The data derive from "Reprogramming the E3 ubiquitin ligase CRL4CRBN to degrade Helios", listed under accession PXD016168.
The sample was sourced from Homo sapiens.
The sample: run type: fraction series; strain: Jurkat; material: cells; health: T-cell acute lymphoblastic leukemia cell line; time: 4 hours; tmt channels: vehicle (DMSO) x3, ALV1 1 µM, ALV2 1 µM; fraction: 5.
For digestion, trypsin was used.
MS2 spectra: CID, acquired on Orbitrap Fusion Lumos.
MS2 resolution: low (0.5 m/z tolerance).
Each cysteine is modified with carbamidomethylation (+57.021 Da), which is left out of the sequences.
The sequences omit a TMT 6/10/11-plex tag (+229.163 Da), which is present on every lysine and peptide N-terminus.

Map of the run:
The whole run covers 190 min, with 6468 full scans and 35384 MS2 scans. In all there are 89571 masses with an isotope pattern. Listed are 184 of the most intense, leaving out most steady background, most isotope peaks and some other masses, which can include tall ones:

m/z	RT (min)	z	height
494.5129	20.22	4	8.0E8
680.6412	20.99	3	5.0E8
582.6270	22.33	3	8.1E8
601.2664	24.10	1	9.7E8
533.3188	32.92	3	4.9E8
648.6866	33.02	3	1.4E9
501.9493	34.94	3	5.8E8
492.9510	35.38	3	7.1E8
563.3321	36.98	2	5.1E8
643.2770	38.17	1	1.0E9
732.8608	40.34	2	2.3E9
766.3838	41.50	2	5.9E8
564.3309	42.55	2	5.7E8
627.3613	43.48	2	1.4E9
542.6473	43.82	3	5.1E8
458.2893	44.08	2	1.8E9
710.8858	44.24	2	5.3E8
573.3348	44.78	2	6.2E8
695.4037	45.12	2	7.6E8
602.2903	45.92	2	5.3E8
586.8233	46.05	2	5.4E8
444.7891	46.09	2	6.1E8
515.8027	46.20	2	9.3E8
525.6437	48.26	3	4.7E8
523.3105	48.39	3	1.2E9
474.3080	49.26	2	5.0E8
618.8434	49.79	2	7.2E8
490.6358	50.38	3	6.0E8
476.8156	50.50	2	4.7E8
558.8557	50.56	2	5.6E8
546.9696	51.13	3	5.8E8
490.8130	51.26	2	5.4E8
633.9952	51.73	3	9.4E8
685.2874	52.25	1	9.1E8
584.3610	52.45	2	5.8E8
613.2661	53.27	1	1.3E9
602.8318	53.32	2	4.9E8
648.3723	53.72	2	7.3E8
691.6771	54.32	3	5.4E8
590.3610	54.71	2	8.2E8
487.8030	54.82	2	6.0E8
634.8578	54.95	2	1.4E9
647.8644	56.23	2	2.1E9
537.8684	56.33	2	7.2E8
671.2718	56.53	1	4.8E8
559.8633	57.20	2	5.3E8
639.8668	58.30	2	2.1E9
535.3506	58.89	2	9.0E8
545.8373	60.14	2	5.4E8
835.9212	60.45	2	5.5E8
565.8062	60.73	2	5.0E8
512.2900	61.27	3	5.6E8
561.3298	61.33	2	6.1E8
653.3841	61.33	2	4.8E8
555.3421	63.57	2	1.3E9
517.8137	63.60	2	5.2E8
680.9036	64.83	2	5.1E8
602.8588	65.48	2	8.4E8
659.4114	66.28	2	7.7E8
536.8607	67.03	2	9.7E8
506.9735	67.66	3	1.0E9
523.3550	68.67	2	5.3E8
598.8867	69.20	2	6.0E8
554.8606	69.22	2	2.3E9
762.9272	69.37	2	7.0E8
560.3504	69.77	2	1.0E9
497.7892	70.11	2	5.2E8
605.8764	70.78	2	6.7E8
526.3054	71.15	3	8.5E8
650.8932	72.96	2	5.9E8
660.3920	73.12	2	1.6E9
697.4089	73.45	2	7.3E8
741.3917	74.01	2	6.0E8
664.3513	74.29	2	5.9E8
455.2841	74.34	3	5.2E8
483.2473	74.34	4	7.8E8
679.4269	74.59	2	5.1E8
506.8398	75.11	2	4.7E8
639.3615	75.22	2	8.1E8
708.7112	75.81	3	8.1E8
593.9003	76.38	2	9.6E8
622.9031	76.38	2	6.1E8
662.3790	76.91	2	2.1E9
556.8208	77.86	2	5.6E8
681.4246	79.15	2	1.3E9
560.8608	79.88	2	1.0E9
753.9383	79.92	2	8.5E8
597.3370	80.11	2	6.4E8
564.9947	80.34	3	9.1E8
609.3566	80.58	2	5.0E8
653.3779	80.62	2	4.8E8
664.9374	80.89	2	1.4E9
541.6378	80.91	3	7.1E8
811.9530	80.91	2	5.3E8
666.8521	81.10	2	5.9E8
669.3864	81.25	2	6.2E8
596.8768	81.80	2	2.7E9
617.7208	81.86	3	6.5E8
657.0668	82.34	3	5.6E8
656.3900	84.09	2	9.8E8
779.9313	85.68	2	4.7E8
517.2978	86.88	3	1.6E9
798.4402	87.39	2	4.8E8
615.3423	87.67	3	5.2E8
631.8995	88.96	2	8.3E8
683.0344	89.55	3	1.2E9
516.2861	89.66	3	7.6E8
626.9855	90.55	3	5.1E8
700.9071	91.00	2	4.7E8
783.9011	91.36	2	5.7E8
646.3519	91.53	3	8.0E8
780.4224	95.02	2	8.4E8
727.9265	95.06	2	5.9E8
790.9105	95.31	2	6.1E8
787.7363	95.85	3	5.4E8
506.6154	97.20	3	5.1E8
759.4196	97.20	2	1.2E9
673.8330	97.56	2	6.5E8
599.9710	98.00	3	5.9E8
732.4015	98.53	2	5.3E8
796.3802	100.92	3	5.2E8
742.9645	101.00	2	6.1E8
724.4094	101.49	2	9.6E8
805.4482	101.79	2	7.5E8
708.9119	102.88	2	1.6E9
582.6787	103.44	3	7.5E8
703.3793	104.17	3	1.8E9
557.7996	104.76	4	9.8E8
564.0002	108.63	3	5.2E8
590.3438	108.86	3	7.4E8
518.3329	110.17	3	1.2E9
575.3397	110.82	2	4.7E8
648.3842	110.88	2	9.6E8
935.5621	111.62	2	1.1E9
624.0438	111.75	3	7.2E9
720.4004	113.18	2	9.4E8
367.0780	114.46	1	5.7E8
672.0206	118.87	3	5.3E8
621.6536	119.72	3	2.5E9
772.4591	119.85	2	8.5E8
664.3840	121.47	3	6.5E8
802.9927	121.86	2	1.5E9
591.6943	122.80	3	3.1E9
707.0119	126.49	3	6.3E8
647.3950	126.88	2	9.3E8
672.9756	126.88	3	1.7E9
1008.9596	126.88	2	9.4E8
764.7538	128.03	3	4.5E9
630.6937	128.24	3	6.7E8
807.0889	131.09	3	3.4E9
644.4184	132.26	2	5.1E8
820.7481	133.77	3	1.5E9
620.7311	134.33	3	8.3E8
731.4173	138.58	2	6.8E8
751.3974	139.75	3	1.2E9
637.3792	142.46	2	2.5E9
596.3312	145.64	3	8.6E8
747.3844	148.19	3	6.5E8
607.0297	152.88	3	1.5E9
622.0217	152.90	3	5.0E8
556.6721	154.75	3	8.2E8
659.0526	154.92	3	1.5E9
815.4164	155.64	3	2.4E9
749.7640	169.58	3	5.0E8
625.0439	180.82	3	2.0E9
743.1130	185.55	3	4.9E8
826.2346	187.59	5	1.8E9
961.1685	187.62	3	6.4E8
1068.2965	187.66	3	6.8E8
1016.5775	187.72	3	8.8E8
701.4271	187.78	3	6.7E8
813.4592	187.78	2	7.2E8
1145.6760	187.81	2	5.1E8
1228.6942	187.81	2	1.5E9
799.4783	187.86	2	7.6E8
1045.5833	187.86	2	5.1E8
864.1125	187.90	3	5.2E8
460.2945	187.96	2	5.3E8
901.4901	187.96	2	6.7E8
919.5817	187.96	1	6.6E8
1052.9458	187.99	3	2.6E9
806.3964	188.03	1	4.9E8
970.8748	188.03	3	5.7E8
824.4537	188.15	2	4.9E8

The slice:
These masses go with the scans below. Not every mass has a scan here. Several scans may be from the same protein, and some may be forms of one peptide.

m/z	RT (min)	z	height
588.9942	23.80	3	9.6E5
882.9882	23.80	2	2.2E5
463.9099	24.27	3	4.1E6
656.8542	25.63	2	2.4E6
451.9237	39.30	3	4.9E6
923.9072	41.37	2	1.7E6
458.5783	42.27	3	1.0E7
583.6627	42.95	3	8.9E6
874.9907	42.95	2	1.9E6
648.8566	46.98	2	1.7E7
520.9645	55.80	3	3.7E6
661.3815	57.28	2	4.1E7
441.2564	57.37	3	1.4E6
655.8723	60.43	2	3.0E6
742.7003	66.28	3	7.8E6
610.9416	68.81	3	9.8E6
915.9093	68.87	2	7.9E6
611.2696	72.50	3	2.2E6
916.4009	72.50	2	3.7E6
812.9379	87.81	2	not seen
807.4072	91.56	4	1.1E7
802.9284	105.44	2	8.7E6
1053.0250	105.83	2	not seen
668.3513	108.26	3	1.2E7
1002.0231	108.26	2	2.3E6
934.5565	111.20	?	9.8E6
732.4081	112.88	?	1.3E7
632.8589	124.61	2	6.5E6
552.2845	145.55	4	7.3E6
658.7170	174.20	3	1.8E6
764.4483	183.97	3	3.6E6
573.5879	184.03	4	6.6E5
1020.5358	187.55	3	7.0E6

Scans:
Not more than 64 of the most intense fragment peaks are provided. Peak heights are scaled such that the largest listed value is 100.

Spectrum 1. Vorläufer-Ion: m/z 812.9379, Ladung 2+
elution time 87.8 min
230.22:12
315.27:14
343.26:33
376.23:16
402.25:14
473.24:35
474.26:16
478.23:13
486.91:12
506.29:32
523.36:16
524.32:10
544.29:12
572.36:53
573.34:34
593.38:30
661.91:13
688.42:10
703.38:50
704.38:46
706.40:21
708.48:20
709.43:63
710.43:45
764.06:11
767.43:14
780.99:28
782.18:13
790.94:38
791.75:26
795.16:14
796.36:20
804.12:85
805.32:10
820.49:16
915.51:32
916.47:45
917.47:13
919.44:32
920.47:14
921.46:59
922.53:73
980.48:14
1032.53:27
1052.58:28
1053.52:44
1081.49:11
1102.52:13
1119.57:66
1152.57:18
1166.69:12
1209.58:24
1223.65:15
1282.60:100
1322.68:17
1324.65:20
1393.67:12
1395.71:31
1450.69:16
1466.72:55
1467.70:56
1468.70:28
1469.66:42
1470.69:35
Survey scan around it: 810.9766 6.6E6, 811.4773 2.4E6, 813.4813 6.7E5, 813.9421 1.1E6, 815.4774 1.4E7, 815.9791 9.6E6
Explained peaks: y5 544.29, y8 +NCT 919.44, y9 +L 1032.53, y10 +S 1119.57, y11 +Y 1282.60, b1 +L 343.26, b2 +Y 506.29, b3 +S 593.38, b4 +L 706.40, b5 +N 820.49, b6 +C 980.48, b7 +T 1081.49, b8 +Q 1209.58, b9 +L 1322.68, b10 +A 1393.67, b11 +G 1450.69, y10-NH3 1102.52, b4-H2O 688.42, a1 315.27, a2 478.23, p-H2O 2+ 804.12, y8 isotope 920.47
Candidate: LYSLNCTQLAGR, very strong, 99%

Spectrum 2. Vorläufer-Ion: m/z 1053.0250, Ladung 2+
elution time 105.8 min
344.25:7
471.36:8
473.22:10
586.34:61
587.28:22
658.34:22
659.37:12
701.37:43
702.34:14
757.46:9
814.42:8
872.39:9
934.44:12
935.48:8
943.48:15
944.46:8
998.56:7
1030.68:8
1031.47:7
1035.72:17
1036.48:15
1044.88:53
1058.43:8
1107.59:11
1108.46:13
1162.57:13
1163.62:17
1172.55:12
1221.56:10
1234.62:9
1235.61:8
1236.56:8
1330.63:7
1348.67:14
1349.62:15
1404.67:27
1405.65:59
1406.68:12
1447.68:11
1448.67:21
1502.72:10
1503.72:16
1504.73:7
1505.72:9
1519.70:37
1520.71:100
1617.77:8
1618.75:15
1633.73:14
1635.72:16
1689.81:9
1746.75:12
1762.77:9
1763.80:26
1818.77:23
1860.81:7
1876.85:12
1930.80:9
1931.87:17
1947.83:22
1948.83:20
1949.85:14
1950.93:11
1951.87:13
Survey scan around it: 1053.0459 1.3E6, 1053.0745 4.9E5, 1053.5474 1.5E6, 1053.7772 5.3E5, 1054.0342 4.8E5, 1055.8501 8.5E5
Explained peaks: y9 934.44, y13 1404.67, y14 +N(deam) 1519.70, b1 +N 344.25, b2 +E 473.22, b3 +I 586.34, b4 +N(deam) 701.37, b6 +GN 872.39, b7 +W 1058.43, b12 1503.72, b16 1930.80, y12-NH3 1330.63, y14-NH3 1502.72, p-NH3 2+ 1044.88, b3 isotope 587.28, b4 isotope 702.34, y9 isotope 935.48, b12 isotope 1504.73
Candidate: NEIN(deam)GNWISASSINEAR, strong, 90%; or NEINGN(deam)WISASSINEAR, very weak, 10%
The site of the modification is ambiguous.

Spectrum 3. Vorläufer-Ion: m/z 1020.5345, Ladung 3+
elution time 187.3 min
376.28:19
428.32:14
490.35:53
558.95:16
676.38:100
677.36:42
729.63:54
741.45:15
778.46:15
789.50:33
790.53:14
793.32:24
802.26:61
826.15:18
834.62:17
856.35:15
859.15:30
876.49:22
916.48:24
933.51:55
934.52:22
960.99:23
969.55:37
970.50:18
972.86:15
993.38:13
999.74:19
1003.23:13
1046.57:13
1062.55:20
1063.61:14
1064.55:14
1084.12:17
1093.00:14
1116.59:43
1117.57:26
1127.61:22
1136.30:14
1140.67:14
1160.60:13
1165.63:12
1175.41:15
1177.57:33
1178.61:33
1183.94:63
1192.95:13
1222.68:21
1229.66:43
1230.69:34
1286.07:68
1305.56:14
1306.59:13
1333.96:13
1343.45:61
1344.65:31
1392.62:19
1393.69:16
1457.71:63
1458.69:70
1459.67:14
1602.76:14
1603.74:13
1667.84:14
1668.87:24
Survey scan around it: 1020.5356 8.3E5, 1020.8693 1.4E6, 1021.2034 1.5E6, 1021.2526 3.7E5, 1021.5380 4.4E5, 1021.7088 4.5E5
Explained peaks: y1 +K 376.28, y2 +N 490.35, y3 +W 676.38, y4 +L 789.50, y5 +S 876.49, y6 +G 933.51, y7 +E 1062.55, y8 +D 1177.57, y9 +Q 1305.56, y10 +S 1392.62, y12 +PL 1602.76, y12 2+ 802.26, y13 2+ +N 859.15, y15 2+ +IN 972.86, b2 +VV 428.32, b5 +GQQ 741.45, b6 +D 856.35, b7 +L 969.55, b8 +M(ox) 1116.59, b8 2+ 558.95, b9 +I 1229.66, b11 +NN 1457.71, b11 2+ 729.63, b13 +PL 1667.84, b13 2+ 834.62, b16 2+ +SQD 999.74, b18 2+ +EG 1093.00, b19 2+ +S 1136.30, b20 2+ +L 1192.95, b21 2+ +W 1286.07, y3 isotope 677.36, y4 isotope 790.53, y6 isotope 934.52, b7 isotope 970.50, y7 isotope 1063.61, b8 isotope 1117.57, b9 isotope 1230.69, y9 isotope 1306.59, y10 isotope 1393.69, b11 isotope 1458.69, y12 isotope 1603.74
Candidate: VVGQQDLM(ox)INNPLSQDEGSLWNK, very strong, 99%

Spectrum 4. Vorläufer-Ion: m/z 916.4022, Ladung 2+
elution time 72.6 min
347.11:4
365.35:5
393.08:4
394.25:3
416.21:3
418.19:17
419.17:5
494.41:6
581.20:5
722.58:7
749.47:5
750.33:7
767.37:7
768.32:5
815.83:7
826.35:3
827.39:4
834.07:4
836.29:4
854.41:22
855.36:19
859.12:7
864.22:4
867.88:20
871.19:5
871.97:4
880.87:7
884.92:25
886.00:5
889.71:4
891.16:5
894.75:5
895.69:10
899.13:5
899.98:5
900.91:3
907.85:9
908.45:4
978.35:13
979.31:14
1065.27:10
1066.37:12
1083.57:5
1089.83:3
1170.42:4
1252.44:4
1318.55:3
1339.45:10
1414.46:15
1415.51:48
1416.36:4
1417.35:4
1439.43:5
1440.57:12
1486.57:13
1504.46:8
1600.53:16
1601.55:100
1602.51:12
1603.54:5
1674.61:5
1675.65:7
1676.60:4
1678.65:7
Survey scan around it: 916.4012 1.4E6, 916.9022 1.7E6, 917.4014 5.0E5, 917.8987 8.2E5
Explained peaks: y3 +N(deam)GR 347.11, y4 +A 418.19, y9 978.35, y10 +S 1065.27, y13 +TSW 1439.43, b1 +Y 393.08, b2 +T 494.41, b3 +S 581.20, b4 +W 767.37, b5 +S 854.41, b10 1414.46, b12 +AN(deam) 1600.53, y8-NH3 864.22, b4-H2O 749.47, b5-H2O 836.29, a1 365.35, a5 826.35, y4 isotope 419.17, b4 isotope 768.32
Candidate: YTSWSPMGCDAN(deam)GR, strong, 95%

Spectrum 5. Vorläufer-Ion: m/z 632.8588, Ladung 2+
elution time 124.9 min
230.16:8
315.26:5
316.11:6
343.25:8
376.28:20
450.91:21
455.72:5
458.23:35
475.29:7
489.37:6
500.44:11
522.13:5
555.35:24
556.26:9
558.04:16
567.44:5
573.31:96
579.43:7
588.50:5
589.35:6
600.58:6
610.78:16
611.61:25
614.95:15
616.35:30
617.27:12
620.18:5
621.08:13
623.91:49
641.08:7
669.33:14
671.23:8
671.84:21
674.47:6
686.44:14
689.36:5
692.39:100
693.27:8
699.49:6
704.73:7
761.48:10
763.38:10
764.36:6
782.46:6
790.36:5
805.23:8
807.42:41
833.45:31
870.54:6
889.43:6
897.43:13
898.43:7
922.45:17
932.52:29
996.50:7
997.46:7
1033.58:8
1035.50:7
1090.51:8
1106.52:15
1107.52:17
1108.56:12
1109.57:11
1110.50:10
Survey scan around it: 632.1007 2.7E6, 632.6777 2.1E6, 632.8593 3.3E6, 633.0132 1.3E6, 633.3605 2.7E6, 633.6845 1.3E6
Explained peaks: y5 579.43, y6 +L 692.39, y7 +D 807.42, y8 +D 922.45, b1 +L 343.25, b2 +D 458.23, b3 +D 573.31, b4 +L 686.44, b5 +F 833.45, b6 +V 932.52, b7 +T 1033.58, b8 +G 1090.51, y3-NH3 316.11, y6-H2O 674.47, y7-NH3 790.36, b3-H2O 555.35, p-H2O 2+ 623.91, b3-H2O isotope 556.26, y6 isotope 693.27
Candidate: LDDLFVTGR, very strong, 99%

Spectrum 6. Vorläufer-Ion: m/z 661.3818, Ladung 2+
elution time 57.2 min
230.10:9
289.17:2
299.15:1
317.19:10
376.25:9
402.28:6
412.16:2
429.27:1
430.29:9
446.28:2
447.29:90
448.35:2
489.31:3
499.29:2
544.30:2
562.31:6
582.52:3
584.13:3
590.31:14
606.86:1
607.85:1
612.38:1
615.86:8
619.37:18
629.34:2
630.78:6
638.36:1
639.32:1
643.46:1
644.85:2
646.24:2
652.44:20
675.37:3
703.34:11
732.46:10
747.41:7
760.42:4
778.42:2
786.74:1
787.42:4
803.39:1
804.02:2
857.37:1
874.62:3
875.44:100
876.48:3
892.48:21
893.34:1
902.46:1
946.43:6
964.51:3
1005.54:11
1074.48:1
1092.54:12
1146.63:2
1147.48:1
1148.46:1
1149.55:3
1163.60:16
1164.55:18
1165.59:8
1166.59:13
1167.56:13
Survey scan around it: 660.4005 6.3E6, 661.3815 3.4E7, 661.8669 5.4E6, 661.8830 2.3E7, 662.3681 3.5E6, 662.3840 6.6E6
Explained peaks: y1 +K 376.25, y2 +A 447.29, y4 +GD 619.37, y5 +L 732.46, y6 +C 892.48, y7 +I 1005.54, b1 +S 317.19, b2 +I 430.29, b3 +C 590.31, b4 +L 703.34, b5 +G 760.42, b6 +D 875.44, b7 +A 946.43, a1 289.17, a2 402.28, a4 675.37, p-H2O 2+ 652.44, y2 isotope 448.35, b6 isotope 876.48, y6 isotope 893.34
Candidate: SICLGDAK, very strong, 99%

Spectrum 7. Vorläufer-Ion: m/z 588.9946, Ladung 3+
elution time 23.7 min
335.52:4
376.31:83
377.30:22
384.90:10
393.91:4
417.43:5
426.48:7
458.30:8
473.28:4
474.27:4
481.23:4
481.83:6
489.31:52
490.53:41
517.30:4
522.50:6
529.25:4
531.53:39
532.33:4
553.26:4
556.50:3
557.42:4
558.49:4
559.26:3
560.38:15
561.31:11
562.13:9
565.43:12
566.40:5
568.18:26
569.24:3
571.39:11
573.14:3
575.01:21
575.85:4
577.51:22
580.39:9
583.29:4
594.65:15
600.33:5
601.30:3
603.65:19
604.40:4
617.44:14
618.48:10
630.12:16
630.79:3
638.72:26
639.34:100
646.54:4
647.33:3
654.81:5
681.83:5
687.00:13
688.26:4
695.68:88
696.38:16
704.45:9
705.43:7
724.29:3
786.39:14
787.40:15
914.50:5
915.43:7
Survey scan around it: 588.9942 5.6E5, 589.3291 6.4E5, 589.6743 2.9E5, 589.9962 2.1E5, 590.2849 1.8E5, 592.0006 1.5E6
Explained peaks: y1 +K 376.31, y2 +I 489.31, y3 +A 560.38, y4 +G 617.44, y5 +S 704.45, b6 786.39, b7 +Q 914.50, b8 2+ +M(ox) 531.53, b12 2+ 695.68, b6-H2O 2+ 384.90, b9 2+ or y9-NH3 2+ 575.01, y1 isotope 377.30
Candidate: GQGQSVQM(ox)SGAIK, very strong, 99%

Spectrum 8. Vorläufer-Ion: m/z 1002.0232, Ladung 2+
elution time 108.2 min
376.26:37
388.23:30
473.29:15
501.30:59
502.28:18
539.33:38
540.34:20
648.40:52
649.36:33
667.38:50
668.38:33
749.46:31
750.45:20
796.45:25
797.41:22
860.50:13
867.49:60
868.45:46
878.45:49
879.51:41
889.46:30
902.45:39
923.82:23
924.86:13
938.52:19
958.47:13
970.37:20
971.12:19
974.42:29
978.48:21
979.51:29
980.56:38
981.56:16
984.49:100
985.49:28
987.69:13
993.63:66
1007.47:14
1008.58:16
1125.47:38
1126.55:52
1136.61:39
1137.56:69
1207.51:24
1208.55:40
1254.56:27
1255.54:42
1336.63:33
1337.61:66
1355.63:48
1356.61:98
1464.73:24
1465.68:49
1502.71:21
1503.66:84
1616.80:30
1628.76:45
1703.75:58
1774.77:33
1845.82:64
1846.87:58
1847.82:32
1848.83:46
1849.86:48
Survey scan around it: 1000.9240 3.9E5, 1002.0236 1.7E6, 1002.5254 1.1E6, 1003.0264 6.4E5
Explained peaks: y1 +K 376.26, y2 +Y 539.33, y3 +Q 667.38, y4 +E 796.45, y5 +A 867.49, y7 +EE 1125.47, y8 +E 1254.56, y9 +T 1355.63, y10 +F 1502.71, b2 +AS 388.23, b3 +L 501.30, b4 +F 648.40, b5 +T 749.46, b6 +E 878.45, b7 +E 1007.47, b8 +E 1136.61, b9 +A 1207.51, b10 +E 1336.63, b11 +Q 1464.73, y6-H2O 978.48, b6-H2O 860.50, a3 473.29, y6-NH3 or a7 979.51, b3 isotope 502.28, b5 isotope 750.45
Candidate: ASLFTEEEAEQYK, very strong, 99%

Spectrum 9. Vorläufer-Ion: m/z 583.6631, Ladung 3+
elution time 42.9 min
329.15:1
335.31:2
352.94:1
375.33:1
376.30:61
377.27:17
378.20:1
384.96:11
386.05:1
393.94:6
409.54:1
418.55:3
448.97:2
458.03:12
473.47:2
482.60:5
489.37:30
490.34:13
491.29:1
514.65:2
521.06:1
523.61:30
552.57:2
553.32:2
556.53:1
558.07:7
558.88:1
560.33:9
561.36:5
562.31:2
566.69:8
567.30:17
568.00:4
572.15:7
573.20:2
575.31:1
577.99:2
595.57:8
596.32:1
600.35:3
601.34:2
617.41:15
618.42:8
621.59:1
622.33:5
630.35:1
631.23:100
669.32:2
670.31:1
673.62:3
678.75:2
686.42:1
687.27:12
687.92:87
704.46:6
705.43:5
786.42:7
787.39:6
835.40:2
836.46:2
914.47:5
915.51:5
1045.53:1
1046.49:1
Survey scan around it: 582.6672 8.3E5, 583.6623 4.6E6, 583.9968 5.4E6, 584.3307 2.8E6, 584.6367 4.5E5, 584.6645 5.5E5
Relative to scan 7, the neutral mass is about 15.99 Da lighter. Recurring here: scan 7's b6, b7, y1, y2, y3, y4 and y5.
Explained peaks: y1 +K 376.30, y2 +I 489.37, y3 +A 560.33, y4 +G 617.41, y5 +S 704.46, b6 786.42, b6 2+ 393.94, b7 +Q 914.47, b7 2+ 458.03, b10 2+ +MSG 595.57, b11 2+ +A 631.23, b6-H2O 2+ 384.96, b8 2+ or y8-NH3 2+ 523.61, b5 or b12 2+ 687.27, y1 isotope 377.27, y2 isotope 490.34, y4 isotope 618.42
Candidate: GQGQSVQMSGAIK, very strong, 99%

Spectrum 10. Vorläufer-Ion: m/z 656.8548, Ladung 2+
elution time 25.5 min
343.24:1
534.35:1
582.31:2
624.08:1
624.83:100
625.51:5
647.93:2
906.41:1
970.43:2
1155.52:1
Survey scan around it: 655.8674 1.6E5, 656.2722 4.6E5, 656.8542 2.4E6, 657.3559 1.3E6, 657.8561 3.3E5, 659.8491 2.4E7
Explained peaks: y3 +TGK 534.35, b1 +I 343.24, p-H2O 2+ 647.93
Candidate: ICM(ox)ETGK, strong, 90%

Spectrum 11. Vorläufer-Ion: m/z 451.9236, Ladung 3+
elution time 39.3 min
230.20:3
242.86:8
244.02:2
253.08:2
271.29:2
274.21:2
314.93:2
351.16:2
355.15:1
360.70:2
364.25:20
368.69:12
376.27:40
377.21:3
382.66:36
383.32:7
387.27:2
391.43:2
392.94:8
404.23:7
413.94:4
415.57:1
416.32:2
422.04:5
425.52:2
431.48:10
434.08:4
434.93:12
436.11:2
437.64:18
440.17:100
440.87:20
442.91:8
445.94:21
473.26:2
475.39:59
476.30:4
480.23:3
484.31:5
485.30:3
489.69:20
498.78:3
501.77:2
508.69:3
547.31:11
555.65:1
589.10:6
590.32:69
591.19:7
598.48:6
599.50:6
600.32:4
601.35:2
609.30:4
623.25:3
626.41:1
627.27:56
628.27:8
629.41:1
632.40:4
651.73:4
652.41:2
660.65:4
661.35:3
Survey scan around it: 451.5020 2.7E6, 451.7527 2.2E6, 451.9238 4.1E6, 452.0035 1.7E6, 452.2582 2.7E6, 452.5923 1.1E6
Explained peaks: y1 +K 376.27, y2 +V 475.39, y3 +D 590.32, y4 2+ +H 364.25, y5 2+ +F 437.64, b2 +YS 480.23, b3 +F 627.27, b4 2+ +H 382.66, b5 2+ +D 440.17, b6 2+ +V 489.69, b3-H2O 609.30, p-H2O 3+ 445.94, y1 isotope 377.21, y2 isotope 476.30, y3 isotope 591.19, b3 isotope 628.27
Candidate: YSFHDVK, very strong, 99%

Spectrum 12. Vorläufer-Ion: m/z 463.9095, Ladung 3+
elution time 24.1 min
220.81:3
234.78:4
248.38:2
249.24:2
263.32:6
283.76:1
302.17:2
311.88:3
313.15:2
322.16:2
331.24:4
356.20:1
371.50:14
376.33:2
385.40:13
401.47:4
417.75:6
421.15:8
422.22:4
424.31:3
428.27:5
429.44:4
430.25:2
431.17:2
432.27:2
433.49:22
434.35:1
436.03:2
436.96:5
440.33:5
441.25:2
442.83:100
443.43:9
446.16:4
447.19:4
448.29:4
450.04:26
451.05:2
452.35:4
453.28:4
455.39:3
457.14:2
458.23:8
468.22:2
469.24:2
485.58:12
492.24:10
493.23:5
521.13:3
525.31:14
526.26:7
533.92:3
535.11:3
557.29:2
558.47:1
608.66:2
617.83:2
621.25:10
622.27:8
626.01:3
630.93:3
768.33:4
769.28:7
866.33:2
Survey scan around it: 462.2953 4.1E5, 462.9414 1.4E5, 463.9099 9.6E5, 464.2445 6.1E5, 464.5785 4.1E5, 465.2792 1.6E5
Explained peaks: y2 +M(ox)R 322.16, y3 +V 421.15, y4 +A 492.24, y5 +E 621.25, y6 +F 768.33, y7 2+ +P 433.49, b1 +T 331.24, b2 +H 468.22, b3 +G 525.31, b5 +PF 769.28, b5 2+ 385.40, b6 2+ +E 450.04, b7 2+ +A 485.58, p-H2O 3+ 458.23
Candidate: THGPFEAVM(ox)R, very strong, 99%

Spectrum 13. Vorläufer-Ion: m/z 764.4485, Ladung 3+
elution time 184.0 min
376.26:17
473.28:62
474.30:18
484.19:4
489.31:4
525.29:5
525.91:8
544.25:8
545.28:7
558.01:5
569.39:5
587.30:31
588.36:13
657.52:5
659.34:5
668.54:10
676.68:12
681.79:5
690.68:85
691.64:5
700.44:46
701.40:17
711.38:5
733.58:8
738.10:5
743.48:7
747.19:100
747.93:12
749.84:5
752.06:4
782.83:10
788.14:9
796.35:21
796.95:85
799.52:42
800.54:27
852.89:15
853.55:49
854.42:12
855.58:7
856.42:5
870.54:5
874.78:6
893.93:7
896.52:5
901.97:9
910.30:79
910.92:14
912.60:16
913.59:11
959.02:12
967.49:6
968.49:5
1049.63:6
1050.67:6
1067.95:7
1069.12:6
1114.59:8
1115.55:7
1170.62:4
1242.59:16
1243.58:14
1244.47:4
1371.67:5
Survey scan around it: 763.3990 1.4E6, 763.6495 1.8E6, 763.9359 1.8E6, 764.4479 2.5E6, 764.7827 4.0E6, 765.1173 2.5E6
Explained peaks: y1 +K 376.26, y2 +P 473.28, y3 +N 587.30, y4 +L 700.44, y5 +V 799.52, y6 +L 912.60, y7 +H 1049.63, y7 2+ 525.29, b3 +NAE 544.25, b7 967.49, b8 +F 1114.59, b8 2+ 558.01, b9 +Q 1242.59, b10 2+ +H 690.68, b11 2+ +L 747.19, b12 2+ +V 796.35, b13 2+ +L 852.89, b14 2+ +N 910.30, b15 2+ +P 959.02, y3-H2O 569.39, y2 isotope 474.30, y3 isotope 588.36, y4 isotope 701.40, y5 isotope 800.54, y6 isotope 913.59, b7 isotope 968.49, b9 isotope 1243.58
Candidate: NAEPVNLFQHLVLNPK, very strong, 99%

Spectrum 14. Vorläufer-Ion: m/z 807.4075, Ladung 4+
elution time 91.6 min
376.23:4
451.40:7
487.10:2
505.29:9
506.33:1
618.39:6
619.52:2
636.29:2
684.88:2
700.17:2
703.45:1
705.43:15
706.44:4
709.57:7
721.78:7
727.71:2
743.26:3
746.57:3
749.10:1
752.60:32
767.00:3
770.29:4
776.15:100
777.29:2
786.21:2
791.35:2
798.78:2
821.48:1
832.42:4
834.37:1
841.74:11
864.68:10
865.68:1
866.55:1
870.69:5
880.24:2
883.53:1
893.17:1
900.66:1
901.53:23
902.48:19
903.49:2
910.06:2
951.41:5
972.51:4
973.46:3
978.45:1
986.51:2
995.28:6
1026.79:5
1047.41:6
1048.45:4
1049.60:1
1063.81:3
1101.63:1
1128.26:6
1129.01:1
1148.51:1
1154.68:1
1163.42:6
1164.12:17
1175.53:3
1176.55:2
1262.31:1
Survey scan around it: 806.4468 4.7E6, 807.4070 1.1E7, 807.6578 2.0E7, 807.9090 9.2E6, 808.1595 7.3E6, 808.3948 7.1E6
Explained peaks: y1 +K 376.23, y2 +E 505.29, y3 +L 618.39, y4 +S 705.43, y6 +PV 901.53, y6 2+ 451.40, y7 +A 972.51, b7 1047.41, b8 +Q 1175.53, b17 3+ 752.60, b18 2+ +A 1163.42, b18 3+ 776.15, b20 3+ +PV 841.74, b21-H2O 3+ or b21-NH3 3+ 864.68, y2 isotope 506.33, y3 isotope 619.52, y4 isotope 706.44, y7 isotope 973.46, b7 isotope 1048.45, b8 isotope 1176.55
Candidate: DWQSSVDQPHSYVTEHEAPVSLEK, very strong, 99%

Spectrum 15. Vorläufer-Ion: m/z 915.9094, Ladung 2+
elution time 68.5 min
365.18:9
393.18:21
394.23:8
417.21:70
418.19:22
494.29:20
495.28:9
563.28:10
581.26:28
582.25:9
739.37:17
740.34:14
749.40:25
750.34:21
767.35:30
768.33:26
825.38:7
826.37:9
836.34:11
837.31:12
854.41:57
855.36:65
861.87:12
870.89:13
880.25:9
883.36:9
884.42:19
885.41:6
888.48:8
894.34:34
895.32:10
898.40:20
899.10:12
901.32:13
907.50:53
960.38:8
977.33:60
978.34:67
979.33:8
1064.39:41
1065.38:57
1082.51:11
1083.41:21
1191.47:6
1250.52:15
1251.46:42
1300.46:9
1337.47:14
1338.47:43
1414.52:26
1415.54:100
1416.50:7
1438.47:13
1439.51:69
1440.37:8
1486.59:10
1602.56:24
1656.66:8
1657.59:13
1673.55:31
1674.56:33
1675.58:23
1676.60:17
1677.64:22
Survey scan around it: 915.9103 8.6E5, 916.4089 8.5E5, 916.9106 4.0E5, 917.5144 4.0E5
Relative to scan 4, this peptide measures about 0.99 Da lighter. The peaks in common include that scan's b1, b2, b3, b4, b5 and b10.
Explained peaks: y4 417.21, y8 880.25, y9 +P 977.33, y10 +S 1064.39, y11 +W 1250.52, y12 +S 1337.47, y13 +T 1438.47, b1 +Y 393.18, b2 +T 494.29, b3 +S 581.26, b4 +W 767.35, b5 +S 854.41, b7 +PM 1082.51, b10 +GCD 1414.52, b13 +ANG 1656.66, y9-NH3 960.38, b3-H2O 563.28, b5-H2O 836.34, b5-NH3 837.31, a1 365.18, a4 739.37, a5 826.37, b4-H2O or y7 749.40, y4 isotope 418.19, b3 isotope 582.25
Candidate: YTSWSPMGCDANGR, very strong, 99%

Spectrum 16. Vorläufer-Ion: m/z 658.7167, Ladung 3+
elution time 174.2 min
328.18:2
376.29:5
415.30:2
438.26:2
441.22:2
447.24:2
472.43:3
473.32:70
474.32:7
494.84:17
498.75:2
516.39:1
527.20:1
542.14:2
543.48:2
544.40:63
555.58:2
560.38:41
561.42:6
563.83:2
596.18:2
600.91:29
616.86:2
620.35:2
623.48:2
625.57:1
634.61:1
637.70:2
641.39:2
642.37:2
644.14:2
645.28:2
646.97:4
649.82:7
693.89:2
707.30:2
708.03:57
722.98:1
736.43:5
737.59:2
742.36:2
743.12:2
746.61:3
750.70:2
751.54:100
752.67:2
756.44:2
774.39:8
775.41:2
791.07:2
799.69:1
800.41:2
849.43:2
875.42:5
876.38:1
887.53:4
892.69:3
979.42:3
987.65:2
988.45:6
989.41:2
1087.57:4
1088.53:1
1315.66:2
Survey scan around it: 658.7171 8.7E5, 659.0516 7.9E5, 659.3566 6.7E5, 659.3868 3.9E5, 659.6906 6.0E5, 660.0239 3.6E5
Explained peaks: y1 +K 376.29, y2 +P 473.32, y3 +S 560.38, y5 +DV 774.39, y6 +L 887.53, b6 875.42, b7 +L 988.45, b7 2+ 494.84, b8 +V 1087.57, b8 2+ 544.40, b9 2+ +L 600.91, b10 +D 1315.66, b11 2+ +V 708.03, b12 2+ +S 751.54, b12-H2O 2+ 742.36, y2 isotope 474.32, y3 isotope 561.42, y5 isotope 775.41, b6 isotope 876.38, b7 isotope 989.41, b8 isotope 1088.53
Candidate: AITCAELVLDVSPK, very strong, 99%

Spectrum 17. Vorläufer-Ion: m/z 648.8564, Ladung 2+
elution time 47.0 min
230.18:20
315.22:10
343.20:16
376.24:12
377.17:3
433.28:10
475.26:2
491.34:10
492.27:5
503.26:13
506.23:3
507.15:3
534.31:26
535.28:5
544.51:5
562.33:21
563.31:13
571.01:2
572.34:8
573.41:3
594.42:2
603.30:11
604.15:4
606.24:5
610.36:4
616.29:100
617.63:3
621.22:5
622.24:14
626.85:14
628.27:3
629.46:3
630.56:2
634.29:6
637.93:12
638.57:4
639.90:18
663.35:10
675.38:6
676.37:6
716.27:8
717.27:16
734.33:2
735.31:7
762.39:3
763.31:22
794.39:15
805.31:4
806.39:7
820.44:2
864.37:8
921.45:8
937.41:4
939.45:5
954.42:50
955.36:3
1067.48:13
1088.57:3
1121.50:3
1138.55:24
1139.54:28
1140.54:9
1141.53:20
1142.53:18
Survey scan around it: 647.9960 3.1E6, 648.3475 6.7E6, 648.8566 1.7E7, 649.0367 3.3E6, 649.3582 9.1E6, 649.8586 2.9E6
Explained peaks: y1 +K 376.24, y2 +G 433.28, y3 +T 534.31, y4 +E 663.35, y5 +M 794.39, y6 +C 954.42, b1 +I 343.20, b2 +C 503.26, b3 +M 634.29, b4 +E 763.31, b5 +T 864.37, b6 +G 921.45, y6-NH3 937.41, b3-H2O 616.29, a1 315.22, a2 475.26, a3 606.24, a4 735.31, p-H2O 2+ 639.90, y1 isotope 377.17, y3 isotope 535.28, y6 isotope 955.36
Candidate: ICMETGK, very strong, 99%

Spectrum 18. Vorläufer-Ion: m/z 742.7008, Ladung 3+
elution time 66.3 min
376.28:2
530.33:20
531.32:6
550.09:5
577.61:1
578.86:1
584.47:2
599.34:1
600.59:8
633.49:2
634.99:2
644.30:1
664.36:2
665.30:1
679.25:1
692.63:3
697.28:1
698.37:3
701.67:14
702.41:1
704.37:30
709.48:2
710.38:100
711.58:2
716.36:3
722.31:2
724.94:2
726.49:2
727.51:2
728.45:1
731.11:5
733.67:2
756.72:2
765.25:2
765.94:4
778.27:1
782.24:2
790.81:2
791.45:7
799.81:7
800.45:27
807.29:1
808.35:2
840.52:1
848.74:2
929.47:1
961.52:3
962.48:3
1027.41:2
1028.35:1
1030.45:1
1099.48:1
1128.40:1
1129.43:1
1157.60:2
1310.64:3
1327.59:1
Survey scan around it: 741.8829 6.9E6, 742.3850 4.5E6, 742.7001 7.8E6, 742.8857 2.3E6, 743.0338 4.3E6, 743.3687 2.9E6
Explained peaks: y1 +K 376.28, y3 +PG 530.33, y7 1027.41, y11 2+ 733.67, b7 961.52, b9 2+ +HT 600.59, b11 2+ +SD 701.67, y4-H3PO4 599.34, y5-NH3 808.35, y7-H3PO4 929.47, b13-H3PO4 2+ 799.81, p-H3PO4 3+ 710.38, y3 isotope 531.32, y7 isotope 1028.35
Candidate: DFATPSLHTSDQS(ph)PGK, very strong, 99%

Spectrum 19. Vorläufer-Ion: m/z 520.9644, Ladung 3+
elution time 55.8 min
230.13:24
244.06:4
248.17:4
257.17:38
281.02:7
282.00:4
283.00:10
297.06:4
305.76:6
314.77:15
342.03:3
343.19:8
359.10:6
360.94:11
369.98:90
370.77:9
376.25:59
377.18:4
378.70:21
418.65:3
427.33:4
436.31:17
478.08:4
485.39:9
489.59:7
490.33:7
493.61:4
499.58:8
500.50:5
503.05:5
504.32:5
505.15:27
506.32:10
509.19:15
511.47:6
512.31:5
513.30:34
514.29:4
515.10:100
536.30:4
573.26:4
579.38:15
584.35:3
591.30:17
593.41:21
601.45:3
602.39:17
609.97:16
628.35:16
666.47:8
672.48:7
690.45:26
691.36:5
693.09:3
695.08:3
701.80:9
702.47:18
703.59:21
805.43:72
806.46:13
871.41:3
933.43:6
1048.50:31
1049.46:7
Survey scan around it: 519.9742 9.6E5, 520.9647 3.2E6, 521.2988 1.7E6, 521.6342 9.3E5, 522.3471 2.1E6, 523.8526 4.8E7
Explained peaks: y1 +K 376.25, y2 +H 513.30, y2 2+ 257.17, y3 +D 628.35, y3 2+ 314.77, y4 2+ +Q 378.70, y5 +D 871.41, y5 2+ 436.31, y7 2+ +TV 536.30, y8 2+ +F 609.97, b1 +I 343.19, b2 +F 490.33, b3 +T 591.30, b4 +V 690.45, b5 +D 805.43, b6 +Q 933.43, b7 +D 1048.50, b8 2+ +H 593.41, b3-H2O 573.26, p-H2O 3+ 515.10, y1 isotope 377.18, y2 isotope 514.29, b4 isotope 691.36, b5 isotope 806.46, b7 isotope 1049.46
Candidate: IFTVDQDHK, very strong, 99%

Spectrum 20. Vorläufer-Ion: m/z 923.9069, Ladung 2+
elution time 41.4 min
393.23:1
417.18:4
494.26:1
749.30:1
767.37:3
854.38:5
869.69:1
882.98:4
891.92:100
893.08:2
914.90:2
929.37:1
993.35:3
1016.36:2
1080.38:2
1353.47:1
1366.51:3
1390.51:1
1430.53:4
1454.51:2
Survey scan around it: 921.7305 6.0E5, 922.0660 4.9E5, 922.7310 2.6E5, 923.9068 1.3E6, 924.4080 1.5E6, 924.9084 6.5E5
Relative to scan 15, the neutral mass is about 15.99 Da heavier. Recurring here: that scan's b1, b2, b4, b5 and y4. Shifted by that mass: that scan's b10 to 1430.53, y9 to 993.35.
Explained peaks: y4 417.18, y9 993.35, b1 +Y 393.23, b2 +T 494.26, b4 +SW 767.37, b5 +S 854.38, b10 1430.53
Candidate: YTSWSPM(ox)GCDANGR, strong, 90%

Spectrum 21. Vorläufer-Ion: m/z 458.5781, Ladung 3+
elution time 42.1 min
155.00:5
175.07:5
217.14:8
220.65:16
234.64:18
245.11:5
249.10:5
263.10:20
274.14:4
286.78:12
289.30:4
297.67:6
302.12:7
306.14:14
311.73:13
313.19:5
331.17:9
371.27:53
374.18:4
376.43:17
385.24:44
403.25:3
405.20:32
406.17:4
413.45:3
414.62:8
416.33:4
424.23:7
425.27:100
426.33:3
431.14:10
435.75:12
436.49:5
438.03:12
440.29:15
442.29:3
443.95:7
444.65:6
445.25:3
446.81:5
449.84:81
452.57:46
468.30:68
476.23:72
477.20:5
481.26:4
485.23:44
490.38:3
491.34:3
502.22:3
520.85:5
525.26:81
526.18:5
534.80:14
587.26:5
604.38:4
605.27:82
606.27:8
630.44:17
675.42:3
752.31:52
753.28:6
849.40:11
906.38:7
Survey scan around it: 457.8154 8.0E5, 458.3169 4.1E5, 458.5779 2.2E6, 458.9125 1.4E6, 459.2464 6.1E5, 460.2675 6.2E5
Relative to scan 12, this peptide measures about 15.99 Da lighter. Recurring here: scan 12's b1, b2, b3, b5 2+, b6 2+ and b7 2+. Moved by the same mass: scan 12's y2 to 306.14, y3 to 405.20, y4 to 476.23, y5 to 605.27, y6 to 752.31.
Explained peaks: y1 +R 175.07, y2 +M 306.14, y3 +V 405.20, y4 +A 476.23, y5 +E 605.27, y6 +F 752.31, y7 +P 849.40, y7 2+ 425.27, y8 +G 906.38, b1 +T 331.17, b2 +H 468.30, b2 2+ 234.64, b3 +G 525.26, b3 2+ 263.10, b4 2+ +P 311.73, b5 2+ +F 385.24, b6 2+ +E 449.84, b7 2+ +A 485.23, b8 2+ +V 534.80, y5-H2O 587.26, b4-H2O 604.38, a2 440.29, b5-H2O 2+ or y6 2+ 376.43, p-H2O 3+ 452.57, y3 isotope 406.17, y4 isotope 477.20, b3 isotope 526.18, y5 isotope 606.27, y6 isotope 753.28
Candidate: THGPFEAVMR, very strong, 99%

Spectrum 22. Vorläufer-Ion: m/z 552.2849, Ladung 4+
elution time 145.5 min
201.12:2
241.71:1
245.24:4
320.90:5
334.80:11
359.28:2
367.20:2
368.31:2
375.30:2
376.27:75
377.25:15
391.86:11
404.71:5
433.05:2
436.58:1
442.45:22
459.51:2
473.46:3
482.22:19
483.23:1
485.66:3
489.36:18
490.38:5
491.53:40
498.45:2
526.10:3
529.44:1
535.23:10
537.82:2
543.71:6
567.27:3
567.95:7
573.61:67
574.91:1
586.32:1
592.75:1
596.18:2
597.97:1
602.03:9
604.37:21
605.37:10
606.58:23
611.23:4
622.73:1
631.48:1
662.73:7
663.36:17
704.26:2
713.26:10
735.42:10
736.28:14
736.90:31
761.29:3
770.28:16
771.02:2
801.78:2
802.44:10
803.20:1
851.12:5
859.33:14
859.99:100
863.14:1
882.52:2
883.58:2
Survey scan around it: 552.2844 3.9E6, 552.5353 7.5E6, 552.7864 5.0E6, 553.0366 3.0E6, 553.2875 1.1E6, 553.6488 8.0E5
Explained peaks: y1 +K 376.27, y2 +I 489.36, y2 2+ 245.24, y3 +D 604.37, y4 +M 735.42, y5 +F 882.52, y9 2+ 713.26, y10 2+ +N 770.28, b1 +H 367.20, b2 +D 482.22, b3 2+ +W 334.80, b4 2+ +N 391.86, b5 2+ +Y 473.46, b7 2+ +EH 606.58, b8 2+ +L 662.73, b8 3+ 442.45, b9 2+ +F 736.28, b9 3+ 491.53, b10 2+ +M 801.78, b10 3+ 535.23, b11 2+ +D 859.33, b11 3+ 573.61, y1-NH3 359.28, y1 isotope 377.25, b2 isotope 483.23, y2 isotope 490.38, y3 isotope 605.37
Candidate: HDWNYEHLFMDIK, very strong, 99%

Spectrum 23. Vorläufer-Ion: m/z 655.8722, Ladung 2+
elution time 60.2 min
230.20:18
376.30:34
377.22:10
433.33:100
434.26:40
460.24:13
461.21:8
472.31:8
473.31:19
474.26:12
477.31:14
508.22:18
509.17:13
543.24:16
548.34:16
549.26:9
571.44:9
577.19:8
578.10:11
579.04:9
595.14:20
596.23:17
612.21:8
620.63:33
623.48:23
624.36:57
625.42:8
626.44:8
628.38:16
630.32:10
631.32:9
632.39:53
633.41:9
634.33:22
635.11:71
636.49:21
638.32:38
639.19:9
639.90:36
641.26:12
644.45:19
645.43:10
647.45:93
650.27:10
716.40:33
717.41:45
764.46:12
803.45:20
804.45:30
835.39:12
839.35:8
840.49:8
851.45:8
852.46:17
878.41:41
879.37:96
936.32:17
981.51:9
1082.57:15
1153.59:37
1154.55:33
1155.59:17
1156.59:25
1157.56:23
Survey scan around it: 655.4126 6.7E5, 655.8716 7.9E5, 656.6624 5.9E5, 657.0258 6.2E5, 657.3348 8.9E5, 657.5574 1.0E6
Explained peaks: y1 +K 376.30, y2 +G 433.33, y3 +D 548.34, y5 +YQ 839.35, b2 +IE 472.31, b3 +Y 635.11, b5 +QD 878.41, y1 isotope 377.22, y2 isotope 434.26
Candidate: IEYQDGK, strong, 95%

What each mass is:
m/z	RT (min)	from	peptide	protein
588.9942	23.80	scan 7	GQGQSVQM(ox)SGAIK	TBC1D5
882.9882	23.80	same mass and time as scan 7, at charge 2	GQGQSVQM(ox)SGAIK	TBC1D5
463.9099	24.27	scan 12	THGPFEAVM(ox)R	RNF213
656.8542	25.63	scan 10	ICM(ox)ETGK	RNF213
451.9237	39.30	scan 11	YSFHDVK	RNF213
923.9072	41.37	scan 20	YTSWSPM(ox)GCDANGR	GTF3C4
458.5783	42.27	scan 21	THGPFEAVMR	RNF213
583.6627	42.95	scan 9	GQGQSVQMSGAIK	TBC1D5
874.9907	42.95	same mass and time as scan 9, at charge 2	GQGQSVQMSGAIK	TBC1D5
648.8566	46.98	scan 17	ICMETGK	RNF213
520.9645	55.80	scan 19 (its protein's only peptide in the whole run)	IFTVDQDHK	RAD54B (rests on one peptide)
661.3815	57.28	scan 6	SICLGDAK	RNF213
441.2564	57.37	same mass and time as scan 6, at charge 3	SICLGDAK	RNF213
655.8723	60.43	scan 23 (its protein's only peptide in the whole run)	IEYQDGK	SOCS2 (rests on one peptide)
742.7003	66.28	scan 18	DFATPSLHTSDQS(ph)PGK	RNF213
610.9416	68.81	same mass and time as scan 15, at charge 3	YTSWSPMGCDANGR	GTF3C4
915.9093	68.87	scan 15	YTSWSPMGCDANGR	GTF3C4
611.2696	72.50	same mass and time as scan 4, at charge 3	YTSWSPMGCDAN(deam)GR	GTF3C4
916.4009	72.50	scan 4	YTSWSPMGCDAN(deam)GR	GTF3C4
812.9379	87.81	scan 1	LYSLNCTQLAGR	VPS13D
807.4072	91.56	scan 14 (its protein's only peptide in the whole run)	DWQSSVDQPHSYVTEHEAPVSLEK	TMEM102 (rests on one peptide)
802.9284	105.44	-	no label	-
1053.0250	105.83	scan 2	NEIN(deam)GNWISASSINEAR (site uncertain)	PDCD4
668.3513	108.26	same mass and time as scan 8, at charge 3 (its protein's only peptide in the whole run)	ASLFTEEEAEQYK	ZBED4 (rests on one peptide)
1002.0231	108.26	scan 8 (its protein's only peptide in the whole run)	ASLFTEEEAEQYK	ZBED4 (rests on one peptide)
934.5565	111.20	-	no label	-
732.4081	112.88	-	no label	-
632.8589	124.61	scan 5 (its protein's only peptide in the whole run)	LDDLFVTGR	LSM10 (rests on one peptide)
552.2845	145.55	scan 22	HDWNYEHLFMDIK	RNF213
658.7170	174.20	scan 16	AITCAELVLDVSPK	VPS13D
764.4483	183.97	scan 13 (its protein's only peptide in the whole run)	NAEPVNLFQHLVLNPK	ITPRIPL1 (rests on one peptide)
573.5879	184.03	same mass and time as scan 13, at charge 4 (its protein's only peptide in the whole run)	NAEPVNLFQHLVLNPK	ITPRIPL1 (rests on one peptide)
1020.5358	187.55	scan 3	VVGQQDLM(ox)INNPLSQDEGSLWNK	TBC1D5

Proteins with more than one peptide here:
- Scans 1 and 16: 2 peptides of Intermembrane lipid transfer protein VPS13D (VPS13D, Q5THJ4). These scans cover residues 1431-1442 and 3617-3630 of its 4388 residues.
- Scans 3, 7 and 9: 2 peptides of TBC1 domain family member 5 (TBC1D5, Q92609). These scans cover residues 130-152 and 685-697 of its 795 residues.
- Scans 6, 10, 11, 12, 17, 18, 21 and 22: 6 peptides of E3 ubiquitin-protein ligase RNF213 (RNF213, Q63HN8). These scans cover residues 2261-2276, 3092-3098, 3967-3976, 3998-4005, 4141-4147 and 4983-4995 of its 5207 residues.